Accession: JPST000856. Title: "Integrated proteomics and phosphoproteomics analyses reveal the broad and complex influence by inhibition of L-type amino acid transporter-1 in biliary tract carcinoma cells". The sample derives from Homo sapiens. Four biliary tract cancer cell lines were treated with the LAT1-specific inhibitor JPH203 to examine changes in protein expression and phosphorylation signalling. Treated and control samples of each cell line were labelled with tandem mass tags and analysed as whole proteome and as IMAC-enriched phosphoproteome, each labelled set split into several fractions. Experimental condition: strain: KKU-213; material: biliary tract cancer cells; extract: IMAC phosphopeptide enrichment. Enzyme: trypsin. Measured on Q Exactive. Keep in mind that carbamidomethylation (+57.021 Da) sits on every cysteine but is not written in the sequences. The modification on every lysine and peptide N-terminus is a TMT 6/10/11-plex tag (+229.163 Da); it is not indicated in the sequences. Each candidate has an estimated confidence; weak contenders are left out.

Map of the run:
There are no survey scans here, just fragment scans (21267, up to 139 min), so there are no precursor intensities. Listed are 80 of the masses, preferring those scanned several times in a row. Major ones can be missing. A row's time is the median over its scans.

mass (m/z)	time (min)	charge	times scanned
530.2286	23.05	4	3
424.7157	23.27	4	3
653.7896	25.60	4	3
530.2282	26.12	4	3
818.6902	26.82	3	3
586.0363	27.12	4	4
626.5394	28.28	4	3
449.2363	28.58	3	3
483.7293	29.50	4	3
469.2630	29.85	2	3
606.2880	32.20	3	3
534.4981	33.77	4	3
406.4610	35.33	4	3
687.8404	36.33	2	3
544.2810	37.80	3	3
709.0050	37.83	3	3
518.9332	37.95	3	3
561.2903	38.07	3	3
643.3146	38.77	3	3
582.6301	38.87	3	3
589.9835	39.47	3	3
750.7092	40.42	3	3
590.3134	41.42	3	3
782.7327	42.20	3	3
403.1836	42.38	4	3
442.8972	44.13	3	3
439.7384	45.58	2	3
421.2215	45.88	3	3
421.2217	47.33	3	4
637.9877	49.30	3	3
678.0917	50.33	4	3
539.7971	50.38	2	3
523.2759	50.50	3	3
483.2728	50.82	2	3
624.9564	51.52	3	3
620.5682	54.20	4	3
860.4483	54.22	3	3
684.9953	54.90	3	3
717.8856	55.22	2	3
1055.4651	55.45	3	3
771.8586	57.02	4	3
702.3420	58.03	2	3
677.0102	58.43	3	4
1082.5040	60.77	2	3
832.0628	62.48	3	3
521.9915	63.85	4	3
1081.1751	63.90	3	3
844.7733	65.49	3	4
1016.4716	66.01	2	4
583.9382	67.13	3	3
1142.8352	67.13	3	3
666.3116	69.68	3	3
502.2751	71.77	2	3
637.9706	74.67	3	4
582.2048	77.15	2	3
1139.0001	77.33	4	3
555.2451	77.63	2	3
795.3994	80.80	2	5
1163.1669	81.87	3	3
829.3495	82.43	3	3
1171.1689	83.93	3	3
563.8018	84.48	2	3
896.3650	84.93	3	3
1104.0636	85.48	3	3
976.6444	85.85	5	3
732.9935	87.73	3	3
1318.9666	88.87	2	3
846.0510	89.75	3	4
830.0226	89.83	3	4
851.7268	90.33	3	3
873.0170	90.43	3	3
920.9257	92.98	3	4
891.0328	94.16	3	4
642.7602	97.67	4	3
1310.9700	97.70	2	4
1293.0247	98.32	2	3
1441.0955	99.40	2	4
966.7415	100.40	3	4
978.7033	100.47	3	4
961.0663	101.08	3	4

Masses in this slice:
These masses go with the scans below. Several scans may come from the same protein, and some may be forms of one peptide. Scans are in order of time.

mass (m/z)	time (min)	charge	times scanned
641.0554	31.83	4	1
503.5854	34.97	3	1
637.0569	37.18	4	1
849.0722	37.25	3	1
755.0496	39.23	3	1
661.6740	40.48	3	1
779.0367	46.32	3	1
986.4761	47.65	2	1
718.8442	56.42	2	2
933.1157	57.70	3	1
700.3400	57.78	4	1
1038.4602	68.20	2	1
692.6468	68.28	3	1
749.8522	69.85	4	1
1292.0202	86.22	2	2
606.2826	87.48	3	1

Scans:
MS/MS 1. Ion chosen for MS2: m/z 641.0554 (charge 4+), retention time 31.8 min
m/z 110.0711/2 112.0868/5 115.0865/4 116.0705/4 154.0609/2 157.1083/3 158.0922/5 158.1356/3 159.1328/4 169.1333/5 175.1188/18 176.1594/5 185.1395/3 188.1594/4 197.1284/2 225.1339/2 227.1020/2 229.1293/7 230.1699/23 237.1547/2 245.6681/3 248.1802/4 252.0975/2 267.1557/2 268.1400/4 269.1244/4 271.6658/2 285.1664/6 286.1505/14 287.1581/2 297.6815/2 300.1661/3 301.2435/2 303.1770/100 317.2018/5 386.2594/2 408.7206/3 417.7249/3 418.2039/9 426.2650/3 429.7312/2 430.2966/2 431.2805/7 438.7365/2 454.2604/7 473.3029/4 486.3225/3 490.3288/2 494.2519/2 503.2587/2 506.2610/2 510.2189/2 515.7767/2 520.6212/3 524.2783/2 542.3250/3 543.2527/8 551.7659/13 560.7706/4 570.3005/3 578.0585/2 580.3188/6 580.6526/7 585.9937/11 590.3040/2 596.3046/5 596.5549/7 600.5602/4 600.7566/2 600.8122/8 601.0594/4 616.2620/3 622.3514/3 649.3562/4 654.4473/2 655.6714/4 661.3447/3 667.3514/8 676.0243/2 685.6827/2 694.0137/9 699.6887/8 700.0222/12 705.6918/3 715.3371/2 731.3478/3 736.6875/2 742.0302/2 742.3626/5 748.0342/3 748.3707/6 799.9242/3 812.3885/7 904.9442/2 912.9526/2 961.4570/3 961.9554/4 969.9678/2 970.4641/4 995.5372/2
What each peak is:
| m/z | ion |
|---|---|
| 112.0868 | imm(R-NH3) |
| 157.1083 | y1-H2O |
| 158.0922 | y1-NH3 |
| 175.1188 | y1 |
| 230.1699 | whole tag |
| 237.1547 | b2++ |
| 271.6658 | b3-H3PO4++ |
| 285.1664 | y2-H2O |
| 286.1505 | y2-NH3 |
| 303.1770 | y2 |
| 317.2018 | b1 |
| 418.2039 | y3 |
| 429.7312 | b5-H3PO4++ |
| 473.3029 | b2 |
| 494.2519 | b6-H3PO4++ |
| 542.3250 | b3-H3PO4 |
| 551.7659 | b7-H3PO4++ |
| 600.7566 | b7++ |
| 715.3371 | b13+++ |
| 812.3885 | y7-CH4SO |
| 961.4570 | y13++ |
| 961.9554 | y13++ M+1 |
Interpretation: SRS[+79.9663]CREDQKPVM[+15.9949]DDQR
Assignment confidence: near certain
Next best: none

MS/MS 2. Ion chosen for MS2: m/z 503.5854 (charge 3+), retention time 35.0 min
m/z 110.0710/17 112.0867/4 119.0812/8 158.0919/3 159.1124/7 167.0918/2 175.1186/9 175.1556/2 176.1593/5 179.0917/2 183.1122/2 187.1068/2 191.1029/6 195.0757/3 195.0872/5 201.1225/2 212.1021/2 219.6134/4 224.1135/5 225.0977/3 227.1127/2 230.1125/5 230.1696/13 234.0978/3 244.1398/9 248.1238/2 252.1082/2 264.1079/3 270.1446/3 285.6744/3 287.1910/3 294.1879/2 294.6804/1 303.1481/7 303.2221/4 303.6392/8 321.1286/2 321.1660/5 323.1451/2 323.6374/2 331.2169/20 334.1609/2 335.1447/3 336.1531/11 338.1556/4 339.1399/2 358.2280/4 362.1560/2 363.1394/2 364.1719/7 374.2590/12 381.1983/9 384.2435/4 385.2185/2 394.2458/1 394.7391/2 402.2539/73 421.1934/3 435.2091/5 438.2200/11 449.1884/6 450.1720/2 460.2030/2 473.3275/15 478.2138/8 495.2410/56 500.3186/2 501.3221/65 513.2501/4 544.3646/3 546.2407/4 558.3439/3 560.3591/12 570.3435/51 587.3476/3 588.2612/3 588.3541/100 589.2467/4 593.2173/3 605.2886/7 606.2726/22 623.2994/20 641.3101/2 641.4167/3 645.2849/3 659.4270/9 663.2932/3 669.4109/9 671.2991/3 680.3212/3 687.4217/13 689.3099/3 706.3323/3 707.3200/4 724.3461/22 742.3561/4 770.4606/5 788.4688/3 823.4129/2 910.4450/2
What each peak is:
| m/z | ion |
|---|---|
| 110.0710 | imm(H) |
| 112.0867 | imm(R-NH3) |
| 158.0919 | y1-NH3 |
| 159.1124 | internal VS-CO |
| 167.0918 | internal GH-CO |
| 175.1186 | y1 |
| 183.1122 | internal VT-H2O |
| 187.1068 | internal VS |
| 191.1029 | y3-H3PO4++ |
| 195.0872 | internal GH |
| 201.1225 | internal VT |
| 212.1021 | internal TQ-H2O |
| 219.6134 | y4-H3PO4++ |
| 230.1125 | internal TQ |
| 230.1696 | whole tag |
| 244.1398 | y2-H3PO4 |
| 248.1238 | y5-H3PO4++ |
| 252.1082 | internal GGH |
| 303.2221 | a1 |
| 331.2169 | b1 |
| 374.2590 | a2 |
| 381.1983 | y3-H3PO4 |
| 384.2435 | b2-H2O |
| 402.2539 | b2 |
| 438.2200 | y4-H3PO4 |
| 473.3275 | a3 |
| 495.2410 | y5-H3PO4 |
| 501.3221 | b3 |
| 560.3591 | a4 |
| 570.3435 | b4-H2O |
| 588.3541 | b4 |
| 593.2173 | y5 |
| 623.2994 | y6-H3PO4 |
| 659.4270 | a5 |
| 669.4109 | b5-H2O |
| 687.4217 | b5 |
| 724.3461 | y7-H3PO4 |
| 770.4606 | b6-H2O |
| 788.4688 | b6 |
| 823.4129 | y8-H3PO4 |
| 910.4450 | y9-H3PO4 |
Interpretation: TAVSVTQGGHS[+79.9663]R
Assignment confidence: near certain
Next best: none

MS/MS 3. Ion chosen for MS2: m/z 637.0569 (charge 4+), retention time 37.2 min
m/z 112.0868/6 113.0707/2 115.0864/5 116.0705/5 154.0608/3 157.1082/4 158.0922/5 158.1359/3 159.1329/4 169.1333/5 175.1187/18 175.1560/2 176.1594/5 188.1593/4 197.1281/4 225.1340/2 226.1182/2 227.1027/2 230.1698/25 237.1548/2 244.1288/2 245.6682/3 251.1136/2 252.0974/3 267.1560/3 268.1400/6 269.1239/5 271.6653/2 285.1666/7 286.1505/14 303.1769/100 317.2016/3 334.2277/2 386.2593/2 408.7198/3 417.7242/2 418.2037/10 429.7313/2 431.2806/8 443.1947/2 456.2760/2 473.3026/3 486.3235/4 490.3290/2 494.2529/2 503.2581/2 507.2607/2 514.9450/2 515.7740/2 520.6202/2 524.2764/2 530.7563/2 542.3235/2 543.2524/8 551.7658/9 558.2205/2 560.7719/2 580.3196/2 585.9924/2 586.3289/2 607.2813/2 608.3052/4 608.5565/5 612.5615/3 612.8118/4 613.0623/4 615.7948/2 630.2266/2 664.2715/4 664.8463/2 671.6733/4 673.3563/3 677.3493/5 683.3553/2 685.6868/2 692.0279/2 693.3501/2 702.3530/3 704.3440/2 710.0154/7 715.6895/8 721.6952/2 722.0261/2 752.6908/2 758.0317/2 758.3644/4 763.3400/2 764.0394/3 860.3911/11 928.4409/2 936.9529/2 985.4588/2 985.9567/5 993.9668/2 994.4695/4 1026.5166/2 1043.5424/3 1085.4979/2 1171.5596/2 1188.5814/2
Against scan 1, this peptide measures about 15.99 Da lighter. The peaks in common include that scan's b1, b2, b2++, y1, y2 and y3.
What each peak is:
| m/z | ion |
|---|---|
| 112.0868 | imm(R-NH3) |
| 157.1082 | y1-H2O |
| 158.0922 | y1-NH3 |
| 169.1333 | internal PV-CO |
| 175.1187 | y1 |
| 197.1281 | internal PV |
| 230.1698 | whole tag |
| 237.1548 | b2++ |
| 271.6653 | b3-H3PO4++ |
| 285.1666 | y2-H2O |
| 286.1505 | y2-NH3 |
| 303.1769 | y2 |
| 317.2016 | b1 |
| 418.2037 | y3 |
| 429.7313 | b5-H3PO4++ |
| 443.1947 | internal PVMD |
| 456.2760 | b2-NH3 |
| 473.3026 | b2 |
| 486.3235 | internal QK |
| 494.2529 | b6-H3PO4++ |
| 542.3235 | b3-H3PO4 |
| 551.7658 | b7-H3PO4++ |
| 558.2205 | internal PVMDD |
| 612.5615 | p-H3PO4++++ |
| 612.8118 | p-H3PO4++++ M+1 |
| 613.0623 | p-H3PO4++++ M+2 |
| 615.7948 | b8-H3PO4++ |
| 664.2715 | y5 |
| 664.8463 | y9-NH3++ |
| 673.3563 | y9++ |
| 702.3530 | b4-H3PO4 |
| 763.3400 | y6 |
| 860.3911 | y7 |
Interpretation: SRS[+79.9663]CREDQKPVMDDQR
Assignment confidence: near certain
Next best: none

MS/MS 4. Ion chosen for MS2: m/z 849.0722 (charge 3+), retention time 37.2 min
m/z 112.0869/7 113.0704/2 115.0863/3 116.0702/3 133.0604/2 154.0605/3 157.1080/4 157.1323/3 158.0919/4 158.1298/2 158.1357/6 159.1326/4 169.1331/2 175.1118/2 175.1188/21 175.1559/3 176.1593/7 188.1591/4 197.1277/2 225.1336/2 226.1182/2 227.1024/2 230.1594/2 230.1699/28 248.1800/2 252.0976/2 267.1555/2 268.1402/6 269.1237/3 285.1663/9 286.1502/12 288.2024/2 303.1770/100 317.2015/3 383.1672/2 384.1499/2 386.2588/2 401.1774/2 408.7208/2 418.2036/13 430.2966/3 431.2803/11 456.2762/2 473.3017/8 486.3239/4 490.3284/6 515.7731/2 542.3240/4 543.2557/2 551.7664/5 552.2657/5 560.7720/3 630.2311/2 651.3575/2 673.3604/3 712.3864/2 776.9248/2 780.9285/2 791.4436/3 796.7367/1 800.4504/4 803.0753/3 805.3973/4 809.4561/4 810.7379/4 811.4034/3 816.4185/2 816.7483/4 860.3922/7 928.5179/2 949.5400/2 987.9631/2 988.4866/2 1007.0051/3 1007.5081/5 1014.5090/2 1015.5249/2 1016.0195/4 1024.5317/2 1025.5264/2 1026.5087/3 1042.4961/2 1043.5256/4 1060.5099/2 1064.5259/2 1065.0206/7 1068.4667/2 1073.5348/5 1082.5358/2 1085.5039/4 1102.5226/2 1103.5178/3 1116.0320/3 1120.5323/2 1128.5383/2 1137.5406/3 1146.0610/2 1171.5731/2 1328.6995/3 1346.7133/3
The same neutral mass as scan 3, at another charge and at about the same time. Recurring here: scan 3's b1, b2, y1, y2, y3, y7 and y9++.
What each peak is:
| m/z | ion |
|---|---|
| 112.0869 | imm(R-NH3) |
| 157.1080 | y1-H2O |
| 158.0919 | y1-NH3 |
| 169.1331 | internal PV-CO |
| 175.1188 | y1 |
| 197.1277 | internal PV |
| 230.1699 | whole tag |
| 285.1663 | y2-H2O |
| 286.1502 | y2-NH3 |
| 303.1770 | y2 |
| 317.2015 | b1 |
| 401.1774 | y3-NH3 |
| 418.2036 | y3 |
| 456.2762 | b2-NH3 |
| 473.3017 | b2 |
| 486.3239 | internal QK |
| 542.3240 | b3-H3PO4 |
| 551.7664 | b7-H3PO4++ |
| 552.2657 | b7-H3PO4++ M+1 |
| 673.3604 | y9++ |
| 816.4185 | p-H3PO4+++ |
| 816.7483 | p-H3PO4+++ M+1 |
| 860.3922 | y7 |
| 987.9631 | y14-H3PO4++ |
| 1015.5249 | b13-H3PO4++ |
| 1016.0195 | b13-H3PO4++ M+1 |
| 1102.5226 | b7-H3PO4 |
Interpretation: SRS[+79.9663]CREDQKPVMDDQR
Assignment confidence: near certain
Next best: none

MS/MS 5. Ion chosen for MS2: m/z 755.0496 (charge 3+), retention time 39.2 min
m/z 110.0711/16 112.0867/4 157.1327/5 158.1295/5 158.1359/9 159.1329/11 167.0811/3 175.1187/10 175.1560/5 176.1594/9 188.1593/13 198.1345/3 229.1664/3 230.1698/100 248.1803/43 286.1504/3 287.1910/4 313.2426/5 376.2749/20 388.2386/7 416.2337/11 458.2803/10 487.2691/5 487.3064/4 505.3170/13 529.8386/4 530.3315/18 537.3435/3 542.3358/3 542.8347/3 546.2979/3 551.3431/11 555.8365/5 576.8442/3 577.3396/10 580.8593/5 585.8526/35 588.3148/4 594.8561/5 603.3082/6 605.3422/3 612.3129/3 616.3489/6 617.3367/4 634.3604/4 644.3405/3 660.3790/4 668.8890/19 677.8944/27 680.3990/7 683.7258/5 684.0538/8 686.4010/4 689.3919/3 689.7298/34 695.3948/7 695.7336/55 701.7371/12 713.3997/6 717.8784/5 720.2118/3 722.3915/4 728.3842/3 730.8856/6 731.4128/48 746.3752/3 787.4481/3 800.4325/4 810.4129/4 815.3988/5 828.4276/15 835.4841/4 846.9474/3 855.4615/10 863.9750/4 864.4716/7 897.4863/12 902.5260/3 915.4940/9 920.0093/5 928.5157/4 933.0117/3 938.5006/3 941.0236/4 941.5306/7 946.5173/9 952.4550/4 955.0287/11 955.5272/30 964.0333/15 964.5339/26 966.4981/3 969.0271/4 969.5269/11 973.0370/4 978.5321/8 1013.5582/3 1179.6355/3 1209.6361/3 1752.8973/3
What each peak is:
| m/z | ion |
|---|---|
| 112.0867 | imm(R-NH3) |
| 230.1698 | whole tag |
| 287.1910 | b1 |
| 376.2749 | y1 |
| 388.2386 | a2 |
| 416.2337 | b2 |
| 487.2691 | b3 |
| 487.3064 | y2-H2O |
| 505.3170 | y2 |
| 542.3358 | b6-H2O++ |
| 542.8347 | b6-H2O++ M+1 |
| 551.3431 | b6++ |
| 585.8526 | b7-H3PO4++ |
| 588.3148 | b4 |
| 616.3489 | y3-H2O |
| 617.3367 | y3-NH3 |
| 634.3604 | y3 |
| 713.3997 | y4-H2O |
| 717.8784 | b9-H3PO4++ |
| 722.3915 | p-H3PO4+++ |
| 731.4128 | y4 |
| 800.4325 | y5-H3PO4 |
| 815.3988 | b10++ |
| 897.4863 | y6-H3PO4 |
Interpretation: GEATKRS[+79.9663]PS[+79.9663]PEEK
Assignment confidence: near certain
Next best: none

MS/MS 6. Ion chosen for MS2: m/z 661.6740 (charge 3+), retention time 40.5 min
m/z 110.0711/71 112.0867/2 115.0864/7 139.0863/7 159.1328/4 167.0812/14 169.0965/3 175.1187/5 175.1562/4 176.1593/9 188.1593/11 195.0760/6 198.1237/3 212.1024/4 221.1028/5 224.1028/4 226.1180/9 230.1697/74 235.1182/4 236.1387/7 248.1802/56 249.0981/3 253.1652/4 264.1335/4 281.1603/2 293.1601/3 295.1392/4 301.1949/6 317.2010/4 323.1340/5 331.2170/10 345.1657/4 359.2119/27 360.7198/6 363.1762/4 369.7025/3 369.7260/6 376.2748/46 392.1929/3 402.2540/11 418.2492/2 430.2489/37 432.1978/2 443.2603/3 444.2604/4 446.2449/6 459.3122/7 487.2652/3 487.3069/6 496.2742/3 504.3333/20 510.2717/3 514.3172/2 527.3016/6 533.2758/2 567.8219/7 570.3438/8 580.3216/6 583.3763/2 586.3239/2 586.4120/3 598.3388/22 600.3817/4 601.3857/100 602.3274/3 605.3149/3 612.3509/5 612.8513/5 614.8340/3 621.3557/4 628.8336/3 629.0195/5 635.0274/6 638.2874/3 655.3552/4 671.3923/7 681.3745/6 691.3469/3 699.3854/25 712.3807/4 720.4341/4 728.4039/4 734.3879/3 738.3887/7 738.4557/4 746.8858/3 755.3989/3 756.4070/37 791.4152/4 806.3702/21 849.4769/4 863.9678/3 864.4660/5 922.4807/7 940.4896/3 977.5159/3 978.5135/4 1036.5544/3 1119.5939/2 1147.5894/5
What each peak is:
| m/z | ion |
|---|---|
| 110.0711 | imm(H) |
| 169.0965 | internal AP |
| 198.1237 | internal PQ-CO |
| 226.1180 | internal PQ |
| 230.1697 | whole tag |
| 235.1182 | internal HP |
| 301.1949 | y3++ |
| 331.2170 | a1 |
| 359.2119 | b1 |
| 363.1762 | internal PQH |
| 369.7260 | y4++ |
| 376.2748 | y1 |
| 402.2540 | a2 |
| 430.2489 | b2 |
| 487.3069 | y2-NH3 |
| 504.3333 | y2 |
| 527.3016 | b3 |
| 570.3438 | a4 |
| 583.3763 | y3-H2O |
| 598.3388 | b4 |
| 601.3857 | y3 |
| 629.0195 | p-H3PO4+++ |
| 671.3923 | a5 |
| 681.3745 | b5-H2O |
| 699.3854 | b5 |
| 720.4341 | y4-H2O |
| 728.4039 | y12-H3PO4++ |
| 756.4070 | b6 |
| 849.4769 | y5-NH3 |
| 922.4807 | b8-H3PO4 |
| 1147.5894 | b10-H3PO4 |
Interpretation: EAPATGPS[+79.9663]PQHPQK
Assignment confidence: near certain
Next best: none

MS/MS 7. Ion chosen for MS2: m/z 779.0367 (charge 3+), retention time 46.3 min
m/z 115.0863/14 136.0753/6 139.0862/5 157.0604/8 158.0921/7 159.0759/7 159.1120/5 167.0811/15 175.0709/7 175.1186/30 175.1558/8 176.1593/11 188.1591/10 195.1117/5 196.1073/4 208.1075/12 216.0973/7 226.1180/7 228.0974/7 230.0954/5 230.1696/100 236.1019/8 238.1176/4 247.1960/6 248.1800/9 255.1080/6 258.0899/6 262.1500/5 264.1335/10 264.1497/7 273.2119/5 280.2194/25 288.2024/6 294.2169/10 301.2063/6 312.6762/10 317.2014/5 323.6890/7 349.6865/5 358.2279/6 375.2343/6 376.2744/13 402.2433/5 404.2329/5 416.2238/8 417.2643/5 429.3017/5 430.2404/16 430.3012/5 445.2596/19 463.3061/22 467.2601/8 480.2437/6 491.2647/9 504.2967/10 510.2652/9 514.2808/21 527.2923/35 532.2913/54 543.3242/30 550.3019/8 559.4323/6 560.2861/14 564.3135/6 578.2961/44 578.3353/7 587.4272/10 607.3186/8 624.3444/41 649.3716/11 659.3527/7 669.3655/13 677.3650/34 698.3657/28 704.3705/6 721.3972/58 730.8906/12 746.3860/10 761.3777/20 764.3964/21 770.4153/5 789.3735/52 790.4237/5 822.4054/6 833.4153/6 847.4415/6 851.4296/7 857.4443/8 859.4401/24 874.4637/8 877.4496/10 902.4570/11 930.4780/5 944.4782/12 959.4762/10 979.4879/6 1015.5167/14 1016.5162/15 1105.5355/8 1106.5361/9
What each peak is:
| m/z | ion |
|---|---|
| 158.0921 | y1-NH3 |
| 175.1186 | y1 |
| 230.1696 | whole tag |
| 288.2024 | y2 |
| 317.2014 | b1 |
| 375.2343 | y3 |
| 404.2329 | b2 |
| 491.2647 | b3 |
| 543.3242 | y5 |
| 550.3019 | a4 |
| 560.2861 | b4-H2O |
| 578.2961 | b4 |
| 649.3716 | a5 |
| 659.3527 | b5-H2O |
| 669.3655 | y7-H3PO4 |
| 677.3650 | b5 |
| 764.3964 | b6 |
| 770.4153 | y8-H3PO4 |
| 833.4153 | b7-H2O |
| 851.4296 | b7 |
| 857.4443 | y9-H3PO4 |
| 944.4782 | y10-H3PO4 |
| 979.4879 | b8 |
| 1015.5167 | y11-H3PO4 |
| 1016.5162 | y11-H3PO4 M+1 |
| 1105.5355 | b10-H2O |
| 1106.5361 | b10-H2O M+1 |
Interpretation: SSSSVSSQGSVASSTGS[+79.9663]PASIR
Assignment confidence: very likely
Next best: none

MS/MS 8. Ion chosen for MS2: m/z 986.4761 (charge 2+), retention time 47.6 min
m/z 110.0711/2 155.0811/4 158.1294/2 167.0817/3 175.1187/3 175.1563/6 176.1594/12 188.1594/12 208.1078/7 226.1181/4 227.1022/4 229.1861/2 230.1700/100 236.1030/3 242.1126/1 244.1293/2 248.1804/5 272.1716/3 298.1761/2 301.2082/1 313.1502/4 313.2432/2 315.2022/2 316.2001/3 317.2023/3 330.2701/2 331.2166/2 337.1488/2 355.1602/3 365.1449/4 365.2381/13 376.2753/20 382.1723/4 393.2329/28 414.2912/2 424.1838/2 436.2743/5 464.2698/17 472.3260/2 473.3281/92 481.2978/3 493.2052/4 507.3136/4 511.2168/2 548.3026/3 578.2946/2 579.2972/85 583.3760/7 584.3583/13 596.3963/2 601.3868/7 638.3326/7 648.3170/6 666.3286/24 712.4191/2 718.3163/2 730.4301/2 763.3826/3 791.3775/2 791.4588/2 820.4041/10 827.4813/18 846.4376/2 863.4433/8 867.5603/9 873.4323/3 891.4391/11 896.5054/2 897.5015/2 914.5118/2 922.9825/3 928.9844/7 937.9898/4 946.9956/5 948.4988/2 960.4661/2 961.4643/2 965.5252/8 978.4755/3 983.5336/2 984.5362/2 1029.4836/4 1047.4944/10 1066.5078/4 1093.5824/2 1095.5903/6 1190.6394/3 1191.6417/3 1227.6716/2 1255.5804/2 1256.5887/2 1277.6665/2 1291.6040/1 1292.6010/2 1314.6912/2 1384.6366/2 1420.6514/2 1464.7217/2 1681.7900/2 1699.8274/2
What each peak is:
| m/z | ion |
|---|---|
| 155.0811 | internal PG |
| 226.1181 | internal QP |
| 227.1022 | internal PE |
| 230.1700 | whole tag |
| 242.1126 | internal SPG |
| 313.1502 | internal SPGA |
| 337.1488 | internal PEQ-H2O |
| 355.1602 | internal PEQ |
| 365.2381 | a1 |
| 376.2753 | y1 |
| 393.2329 | b1 |
| 436.2743 | a2 |
| 464.2698 | b2 |
| 473.3281 | y2 |
| 579.2972 | b3 |
| 583.3760 | y3-H2O |
| 584.3583 | y3-NH3 |
| 601.3868 | y3 |
| 638.3326 | a4 |
| 648.3170 | b4-H2O |
| 666.3286 | b4 |
| 712.4191 | y4-H2O |
| 730.4301 | y4 |
| 763.3826 | b5 |
| 820.4041 | b6 |
| 827.4813 | y5 |
| 863.4433 | a7 |
| 873.4323 | b7-H2O |
| 891.4391 | b7 |
| 896.5054 | y6-H3PO4 |
| 897.5015 | y6-H3PO4 M+1 |
| 960.4661 | b8-H2O |
| 961.4643 | b8-H2O M+1 |
| 978.4755 | b8 |
| 983.5336 | y7-H3PO4 |
| 984.5362 | y7-H3PO4 M+1 |
| 1047.4944 | b9-H3PO4 |
Interpretation: YADSPGASS[+79.9663]PEQPK
Assignment confidence: likely
Next best: YADSPGAS[+79.9663]SPEQPK, long shot

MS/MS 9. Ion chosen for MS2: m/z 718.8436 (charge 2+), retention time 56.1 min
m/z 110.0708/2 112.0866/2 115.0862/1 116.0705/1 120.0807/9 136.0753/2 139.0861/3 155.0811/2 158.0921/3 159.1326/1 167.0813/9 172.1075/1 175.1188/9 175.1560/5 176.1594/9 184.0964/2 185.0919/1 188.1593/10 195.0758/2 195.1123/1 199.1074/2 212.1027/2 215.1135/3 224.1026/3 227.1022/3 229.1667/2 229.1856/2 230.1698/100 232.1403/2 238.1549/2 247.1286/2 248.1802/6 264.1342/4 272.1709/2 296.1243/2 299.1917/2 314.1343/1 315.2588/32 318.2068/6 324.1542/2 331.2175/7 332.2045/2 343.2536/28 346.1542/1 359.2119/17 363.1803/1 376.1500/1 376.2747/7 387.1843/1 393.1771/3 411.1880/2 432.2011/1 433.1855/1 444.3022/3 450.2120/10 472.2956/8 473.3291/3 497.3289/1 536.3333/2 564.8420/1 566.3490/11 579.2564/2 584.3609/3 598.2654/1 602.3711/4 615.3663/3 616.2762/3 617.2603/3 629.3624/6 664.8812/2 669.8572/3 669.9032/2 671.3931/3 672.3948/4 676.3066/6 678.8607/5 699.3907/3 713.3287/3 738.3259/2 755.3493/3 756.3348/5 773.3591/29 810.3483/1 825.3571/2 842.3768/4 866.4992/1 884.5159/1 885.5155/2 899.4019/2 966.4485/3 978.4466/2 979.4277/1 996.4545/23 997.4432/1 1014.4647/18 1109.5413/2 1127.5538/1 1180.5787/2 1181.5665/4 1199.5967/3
What each peak is:
| m/z | ion |
|---|---|
| 112.0866 | imm(R-NH3) |
| 158.0921 | y1-NH3 |
| 175.1188 | y1 |
| 215.1135 | y2-NH3 |
| 230.1698 | whole tag |
| 232.1403 | y2 |
| 296.1243 | internal PES-H2O |
| 314.1343 | internal PES |
| 315.2588 | a1 |
| 324.1542 | internal PPE |
| 343.2536 | b1 |
| 346.1542 | y3-NH3 |
| 363.1803 | y3 |
| 387.1843 | y7++ |
| 411.1880 | internal PPES |
| 432.2011 | y4-H2O |
| 433.1855 | y4-NH3 |
| 450.2120 | y4 |
| 497.3289 | b3 |
| 566.3490 | b4-H3PO4 |
| 579.2564 | y5 |
| 669.8572 | p-H3PO4++ |
| 676.3066 | y6 |
| 755.3493 | y7-H2O |
| 756.3348 | y7-NH3 |
| 773.3591 | y7 |
| 842.3768 | y8-H3PO4 |
| 899.4019 | y9-H3PO4 |
| 996.4545 | y10-H3PO4 |
Interpretation: IPGS[+79.9663]PPESMGR
Assignment confidence: near certain
Next best: none

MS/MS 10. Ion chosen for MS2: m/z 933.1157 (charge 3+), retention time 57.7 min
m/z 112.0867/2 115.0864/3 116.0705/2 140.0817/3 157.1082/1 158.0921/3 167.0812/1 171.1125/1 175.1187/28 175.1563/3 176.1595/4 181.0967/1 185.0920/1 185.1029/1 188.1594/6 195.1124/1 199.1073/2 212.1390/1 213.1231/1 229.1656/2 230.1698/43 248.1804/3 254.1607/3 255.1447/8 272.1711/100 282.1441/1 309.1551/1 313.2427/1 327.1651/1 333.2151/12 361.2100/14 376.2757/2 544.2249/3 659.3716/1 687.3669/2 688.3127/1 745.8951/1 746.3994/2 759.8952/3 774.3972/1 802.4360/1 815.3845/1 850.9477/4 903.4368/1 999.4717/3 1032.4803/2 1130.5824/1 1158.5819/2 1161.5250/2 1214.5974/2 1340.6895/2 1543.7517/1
What each peak is:
| m/z | ion |
|---|---|
| 112.0867 | imm(R-NH3) |
| 157.1082 | y1-H2O |
| 158.0921 | y1-NH3 |
| 167.0812 | internal PS-H2O |
| 171.1125 | internal PT-CO |
| 175.1187 | y1 |
| 181.0967 | internal PT-H2O |
| 185.0920 | internal PS |
| 199.1073 | internal PT |
| 230.1698 | whole tag |
| 254.1607 | y2-H2O |
| 255.1447 | y2-NH3 |
| 272.1711 | y2 |
| 282.1441 | internal PSP |
| 309.1551 | internal PTQ-H2O |
| 327.1651 | internal PTQ |
| 333.2151 | a1 |
| 361.2100 | b1 |
| 544.2249 | internal PTTED |
| 659.3716 | a4 |
| 687.3669 | b4 |
| 746.3994 | a5 |
| 759.8952 | b9++ |
| 774.3972 | b5 |
| 815.3845 | y7 |
| 850.9477 | b11-H3PO4++ |
| 903.4368 | b6 |
| 999.4717 | y9 |
| 1032.4803 | b7 |
| 1161.5250 | b8 |
| 1214.5974 | b18-H3PO4++ |
Interpretation: MPTQSEEEKLS[+79.9663]PSPTTEDPR
Assignment confidence: near certain
Next best: none

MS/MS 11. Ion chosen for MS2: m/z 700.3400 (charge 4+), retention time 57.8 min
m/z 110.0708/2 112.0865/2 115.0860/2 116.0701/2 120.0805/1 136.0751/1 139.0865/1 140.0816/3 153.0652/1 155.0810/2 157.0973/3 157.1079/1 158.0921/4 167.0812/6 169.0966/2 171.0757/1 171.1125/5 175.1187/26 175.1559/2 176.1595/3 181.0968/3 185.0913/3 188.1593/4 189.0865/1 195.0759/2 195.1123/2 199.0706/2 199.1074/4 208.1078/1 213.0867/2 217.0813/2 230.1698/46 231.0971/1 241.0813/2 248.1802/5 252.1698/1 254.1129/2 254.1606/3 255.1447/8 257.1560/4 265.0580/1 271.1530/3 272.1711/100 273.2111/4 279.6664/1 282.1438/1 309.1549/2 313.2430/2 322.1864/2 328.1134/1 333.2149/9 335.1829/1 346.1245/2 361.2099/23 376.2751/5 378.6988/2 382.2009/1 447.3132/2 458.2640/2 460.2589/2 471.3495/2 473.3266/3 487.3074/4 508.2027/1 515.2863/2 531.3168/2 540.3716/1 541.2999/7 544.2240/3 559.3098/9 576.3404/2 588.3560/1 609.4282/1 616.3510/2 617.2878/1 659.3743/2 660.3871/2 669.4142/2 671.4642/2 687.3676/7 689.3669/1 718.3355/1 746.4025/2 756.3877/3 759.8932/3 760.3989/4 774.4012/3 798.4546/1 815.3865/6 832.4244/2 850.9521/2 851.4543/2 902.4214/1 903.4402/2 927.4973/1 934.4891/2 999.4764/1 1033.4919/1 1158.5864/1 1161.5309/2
What each peak is:
| m/z | ion |
|---|---|
| 112.0865 | imm(R-NH3) |
| 157.0973 | internal PS-CO |
| 157.1079 | y1-H2O |
| 158.0921 | y1-NH3 |
| 167.0812 | internal PS-H2O |
| 171.1125 | internal PT-CO |
| 175.1187 | y1 |
| 181.0968 | internal PT-H2O |
| 185.0913 | internal PS |
| 189.0865 | internal SE-CO |
| 199.0706 | internal SE-H2O |
| 199.1074 | internal PT |
| 213.0867 | internal DP |
| 217.0813 | internal SE |
| 230.1698 | whole tag |
| 231.0971 | internal TE |
| 254.1606 | y2-H2O |
| 255.1447 | y2-NH3 |
| 265.0580 | internal S[+79.9663]P |
| 272.1711 | y2 |
| 282.1438 | internal PSP |
| 328.1134 | internal SEE-H2O |
| 333.2149 | a1 |
| 346.1245 | internal SEE |
| 361.2099 | b1 |
| 458.2640 | b2 |
| 471.3495 | internal KL |
| 487.3074 | internal EK |
| 531.3168 | a3 |
| 541.2999 | b3-H2O |
| 544.2240 | internal PTTED |
| 559.3098 | b3 |
| 616.3510 | internal EEK |
| 617.2878 | y5 |
| 659.3743 | a4 |
| 687.3676 | b4 |
| 718.3355 | y6 |
| 746.4025 | a5 |
| 756.3877 | b5-H2O |
| 759.8932 | b9++ |
| 760.3989 | b9++ M+1 |
| 774.4012 | b5 |
| 815.3865 | y7 |
| 850.9521 | b11-H3PO4++ |
| 851.4543 | b11-H3PO4++ M+1 |
| 902.4214 | y8 |
| 903.4402 | b6 |
| 999.4764 | y9 |
| 1161.5309 | b8 |
Interpretation: MPTQSEEEKLS[+79.9663]PSPTTEDPR isolated at M+1
Assignment confidence: near certain
Next best: none

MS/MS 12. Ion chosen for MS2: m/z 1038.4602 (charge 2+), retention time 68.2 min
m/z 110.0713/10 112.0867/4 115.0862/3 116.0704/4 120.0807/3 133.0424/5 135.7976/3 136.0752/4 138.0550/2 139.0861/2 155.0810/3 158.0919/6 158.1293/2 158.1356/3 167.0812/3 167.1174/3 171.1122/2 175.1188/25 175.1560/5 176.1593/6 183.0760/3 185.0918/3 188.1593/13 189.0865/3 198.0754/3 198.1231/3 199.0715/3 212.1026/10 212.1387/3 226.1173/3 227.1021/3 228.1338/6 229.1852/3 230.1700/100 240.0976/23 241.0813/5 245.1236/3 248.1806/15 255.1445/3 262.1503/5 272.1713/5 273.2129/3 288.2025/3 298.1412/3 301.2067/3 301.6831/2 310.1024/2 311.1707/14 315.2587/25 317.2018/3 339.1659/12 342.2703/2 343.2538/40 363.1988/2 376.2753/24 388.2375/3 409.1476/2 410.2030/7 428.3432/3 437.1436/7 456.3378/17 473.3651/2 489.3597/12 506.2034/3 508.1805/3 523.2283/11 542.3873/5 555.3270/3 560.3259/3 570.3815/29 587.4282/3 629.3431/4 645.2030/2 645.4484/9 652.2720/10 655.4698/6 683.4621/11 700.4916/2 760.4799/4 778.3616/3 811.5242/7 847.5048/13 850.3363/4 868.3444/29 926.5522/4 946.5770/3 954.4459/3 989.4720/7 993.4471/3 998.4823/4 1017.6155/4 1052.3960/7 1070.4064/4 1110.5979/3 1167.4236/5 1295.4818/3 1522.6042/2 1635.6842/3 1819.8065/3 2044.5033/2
What each peak is:
| m/z | ion |
|---|---|
| 112.0867 | imm(R-NH3) |
| 133.0424 | imm(C(cam)) |
| 158.0919 | y1-NH3 |
| 175.1188 | y1 |
| 230.1700 | whole tag |
| 245.1236 | y2-NH3 |
| 262.1503 | y2 |
| 315.2587 | a1 |
| 343.2538 | b1 |
| 363.1988 | y3 |
| 428.3432 | a2 |
| 456.3378 | b2 |
| 506.2034 | y4-NH3 |
| 523.2283 | y4 |
| 542.3873 | a3 |
| 570.3815 | b3 |
| 652.2720 | y5 |
| 655.4698 | a4 |
| 683.4621 | b4 |
| 811.5242 | b5 |
| 850.3363 | y7-H2O |
| 868.3444 | y7 |
| 926.5522 | b6 |
| 989.4720 | p-H3PO4++ |
| 1052.3960 | y9-H3PO4 |
| 1110.5979 | b8-H3PO4 |
| 1167.4236 | y10-H3PO4 |
| 1295.4818 | y11-H3PO4 |
| 1522.6042 | y13-H3PO4 |
| 1635.6842 | y14-H3PO4 |
Interpretation: LLNLQDS[+79.9663]DSEECTSR
Assignment confidence: very likely
Next best: none

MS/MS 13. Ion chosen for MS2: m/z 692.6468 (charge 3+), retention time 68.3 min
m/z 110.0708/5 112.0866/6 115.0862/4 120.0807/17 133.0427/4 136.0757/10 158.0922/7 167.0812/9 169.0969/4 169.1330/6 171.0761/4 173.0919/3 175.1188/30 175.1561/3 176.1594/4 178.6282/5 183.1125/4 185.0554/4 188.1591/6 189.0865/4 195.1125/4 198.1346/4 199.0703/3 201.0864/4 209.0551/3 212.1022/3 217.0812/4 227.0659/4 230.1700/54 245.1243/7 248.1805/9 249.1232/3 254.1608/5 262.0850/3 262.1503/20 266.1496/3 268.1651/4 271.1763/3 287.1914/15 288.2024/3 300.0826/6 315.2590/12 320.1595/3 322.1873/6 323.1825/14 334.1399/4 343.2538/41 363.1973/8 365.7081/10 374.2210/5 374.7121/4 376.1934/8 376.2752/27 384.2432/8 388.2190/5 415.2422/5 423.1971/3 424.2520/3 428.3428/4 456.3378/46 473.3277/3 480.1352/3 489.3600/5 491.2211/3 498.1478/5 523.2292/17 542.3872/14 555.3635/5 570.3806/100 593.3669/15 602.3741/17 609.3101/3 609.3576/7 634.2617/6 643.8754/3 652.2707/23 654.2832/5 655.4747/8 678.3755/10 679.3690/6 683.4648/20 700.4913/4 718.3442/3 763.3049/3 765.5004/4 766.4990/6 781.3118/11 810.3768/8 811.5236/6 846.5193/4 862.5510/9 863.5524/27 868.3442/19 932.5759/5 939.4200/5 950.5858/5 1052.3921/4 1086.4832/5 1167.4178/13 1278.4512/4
Same neutral mass as scan 12, at another charge and at about the same time. Shared peaks include scan 12's b4, b5, y1, y2, y3, y4, y5 and y7.
What each peak is:
| m/z | ion |
|---|---|
| 112.0866 | imm(R-NH3) |
| 133.0427 | imm(C(cam)) |
| 158.0922 | y1-NH3 |
| 171.0761 | internal TS-H2O |
| 175.1188 | y1 |
| 189.0865 | internal TS |
| 199.0703 | internal SE-H2O |
| 217.0812 | internal SE |
| 230.1700 | whole tag |
| 245.1243 | y2-NH3 |
| 262.0850 | internal CT |
| 262.1503 | y2 |
| 315.2590 | a1 |
| 343.2538 | b1 |
| 363.1973 | y3 |
| 428.3428 | a2 |
| 456.3378 | b2 |
| 523.2292 | y4 |
| 542.3872 | a3 |
| 570.3806 | b3 |
| 634.2617 | y5-H2O |
| 652.2707 | y5 |
| 683.4648 | b4 |
| 763.3049 | y6-H2O |
| 781.3118 | y6 |
| 811.5236 | b5 |
| 868.3442 | y7 |
| 1052.3921 | y9-H3PO4 |
| 1167.4178 | y10-H3PO4 |
Interpretation: LLNLQDS[+79.9663]DSEECTSR
Assignment confidence: near certain
Next best: none

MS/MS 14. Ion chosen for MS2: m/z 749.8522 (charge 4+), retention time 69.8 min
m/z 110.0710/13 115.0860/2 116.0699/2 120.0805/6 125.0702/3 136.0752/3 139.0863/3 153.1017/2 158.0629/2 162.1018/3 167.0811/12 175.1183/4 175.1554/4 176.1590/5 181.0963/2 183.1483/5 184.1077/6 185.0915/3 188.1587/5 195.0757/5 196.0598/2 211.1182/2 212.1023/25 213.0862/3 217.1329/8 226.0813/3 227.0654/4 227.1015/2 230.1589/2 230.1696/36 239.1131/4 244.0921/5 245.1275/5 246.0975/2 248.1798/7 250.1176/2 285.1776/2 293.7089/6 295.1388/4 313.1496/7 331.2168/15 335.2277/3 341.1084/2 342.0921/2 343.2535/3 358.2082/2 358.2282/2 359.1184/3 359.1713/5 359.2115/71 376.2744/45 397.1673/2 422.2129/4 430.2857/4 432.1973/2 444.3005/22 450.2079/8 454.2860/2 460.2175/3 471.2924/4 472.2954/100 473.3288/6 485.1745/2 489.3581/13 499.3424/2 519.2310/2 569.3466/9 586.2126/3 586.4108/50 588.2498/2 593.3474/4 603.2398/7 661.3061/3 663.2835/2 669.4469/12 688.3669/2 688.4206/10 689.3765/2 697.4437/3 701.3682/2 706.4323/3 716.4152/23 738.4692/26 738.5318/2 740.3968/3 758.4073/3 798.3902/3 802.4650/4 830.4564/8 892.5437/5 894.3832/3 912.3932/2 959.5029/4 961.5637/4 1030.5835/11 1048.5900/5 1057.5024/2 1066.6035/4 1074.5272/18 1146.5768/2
What each peak is:
| m/z | ion |
|---|---|
| 110.0710 | imm(H) |
| 120.0805 | imm(F) |
| 167.0811 | internal PS-H2O |
| 184.1077 | internal PN-CO |
| 185.0915 | internal PS |
| 211.1182 | internal TH-CO |
| 212.1023 | internal PN |
| 213.0862 | internal DP |
| 217.1329 | internal PF-CO |
| 226.0813 | internal NE-H2O |
| 230.1696 | whole tag |
| 239.1131 | internal TH |
| 244.0921 | internal NE |
| 245.1275 | internal PF |
| 293.7089 | y3++ |
| 295.1388 | internal PNT-H2O |
| 313.1496 | internal PNT |
| 331.2168 | a1 |
| 335.2277 | y4-H3PO4++ |
| 341.1084 | internal NED-H2O |
| 358.2082 | internal IPF |
| 359.1184 | internal NED |
| 359.1713 | internal PFN |
| 359.2115 | b1 |
| 376.2744 | y1 |
| 444.3005 | a2 |
| 450.2079 | internal PNTH |
| 454.2860 | b2-H2O |
| 472.2954 | b2 |
| 489.3581 | y2 |
| 569.3466 | b3 |
| 586.4108 | y3 |
| 603.2398 | internal PFNED |
| 661.3061 | internal PNPNTH |
| 669.4469 | y4-H3PO4 |
| 688.4206 | a4 |
| 716.4152 | b4 |
| 802.4650 | a5 |
| 830.4564 | b5 |
| 959.5029 | b6 |
| 1057.5024 | b7-NH3 |
| 1074.5272 | b7 |
Interpretation: EIPFNEDPNPNTHSS[+79.9663]GPST[+79.9663]PLK
Assignment confidence: long shot
Next best: EIPFNEDPNPNTHS[+79.9663]SGPST[+79.9663]PLK, long shot; EIPFNEDPNPNTHSSGPS[+79.9663]T[+79.9663]PLK, long shot; EIPFNEDPNPNT[+79.9663]HSSGPST[+79.9663]PLK, long shot

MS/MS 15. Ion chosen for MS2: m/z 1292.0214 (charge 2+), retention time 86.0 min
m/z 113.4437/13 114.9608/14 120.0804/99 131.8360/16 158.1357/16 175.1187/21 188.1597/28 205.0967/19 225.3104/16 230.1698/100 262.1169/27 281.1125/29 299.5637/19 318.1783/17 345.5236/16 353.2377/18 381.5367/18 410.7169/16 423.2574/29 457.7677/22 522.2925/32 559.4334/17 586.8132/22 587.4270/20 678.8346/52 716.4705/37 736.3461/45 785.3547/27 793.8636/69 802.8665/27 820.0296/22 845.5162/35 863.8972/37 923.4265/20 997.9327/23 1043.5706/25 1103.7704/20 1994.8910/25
What each peak is: no ion series assigned
Interpretation: unassigned

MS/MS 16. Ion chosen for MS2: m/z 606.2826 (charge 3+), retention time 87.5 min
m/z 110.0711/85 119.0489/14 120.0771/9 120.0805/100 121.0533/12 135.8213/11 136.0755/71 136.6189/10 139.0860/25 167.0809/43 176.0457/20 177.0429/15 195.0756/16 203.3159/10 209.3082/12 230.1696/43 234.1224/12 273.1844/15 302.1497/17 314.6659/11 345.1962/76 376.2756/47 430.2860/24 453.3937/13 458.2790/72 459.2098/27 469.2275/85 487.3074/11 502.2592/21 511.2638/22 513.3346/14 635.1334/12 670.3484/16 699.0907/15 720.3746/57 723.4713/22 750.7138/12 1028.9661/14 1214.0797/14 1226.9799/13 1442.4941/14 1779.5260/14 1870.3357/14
What each peak is: no ion series assigned
Interpretation: not identified

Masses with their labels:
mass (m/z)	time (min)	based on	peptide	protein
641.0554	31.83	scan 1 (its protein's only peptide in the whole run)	SRS[+79.9663]CREDQKPVM[+15.9949]DDQR	CD74 (rests on one peptide)
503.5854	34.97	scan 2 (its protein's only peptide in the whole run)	TAVSVTQGGHS[+79.9663]R	PBX2 (rests on one peptide)
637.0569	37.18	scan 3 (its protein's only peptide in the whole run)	SRS[+79.9663]CREDQKPVMDDQR	CD74 (rests on one peptide)
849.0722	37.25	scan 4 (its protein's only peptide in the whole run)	SRS[+79.9663]CREDQKPVMDDQR	CD74 (rests on one peptide)
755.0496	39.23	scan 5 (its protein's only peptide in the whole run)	GEATKRS[+79.9663]PS[+79.9663]PEEK	DNAJB2 (rests on one peptide)
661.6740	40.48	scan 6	EAPATGPS[+79.9663]PQHPQK	SHARPIN
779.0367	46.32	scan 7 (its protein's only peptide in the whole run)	SSSSVSSQGSVASSTGS[+79.9663]PASIR	FAM83D (rests on one peptide)
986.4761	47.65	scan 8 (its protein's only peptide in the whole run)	YADSPGASS[+79.9663]PEQPK (site uncertain)	ELF1 (rests on one peptide)
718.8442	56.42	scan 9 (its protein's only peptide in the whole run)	IPGS[+79.9663]PPESMGR	GDI2 (rests on one peptide)
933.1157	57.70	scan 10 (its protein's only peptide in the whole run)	MPTQSEEEKLS[+79.9663]PSPTTEDPR	MTA3 (rests on one peptide)
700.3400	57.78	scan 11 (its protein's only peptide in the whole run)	MPTQSEEEKLS[+79.9663]PSPTTEDPR isolated at M+1	MTA3 (rests on one peptide)
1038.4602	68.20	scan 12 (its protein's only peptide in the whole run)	LLNLQDS[+79.9663]DSEECTSR	EPC2 (rests on one peptide)
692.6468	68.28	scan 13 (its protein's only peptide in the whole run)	LLNLQDS[+79.9663]DSEECTSR	EPC2 (rests on one peptide)
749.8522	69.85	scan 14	EIPFNEDPNPNTHSS[+79.9663]GPST[+79.9663]PLK (site uncertain)	C2CD5
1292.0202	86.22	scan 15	unknown	-
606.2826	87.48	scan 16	unknown	-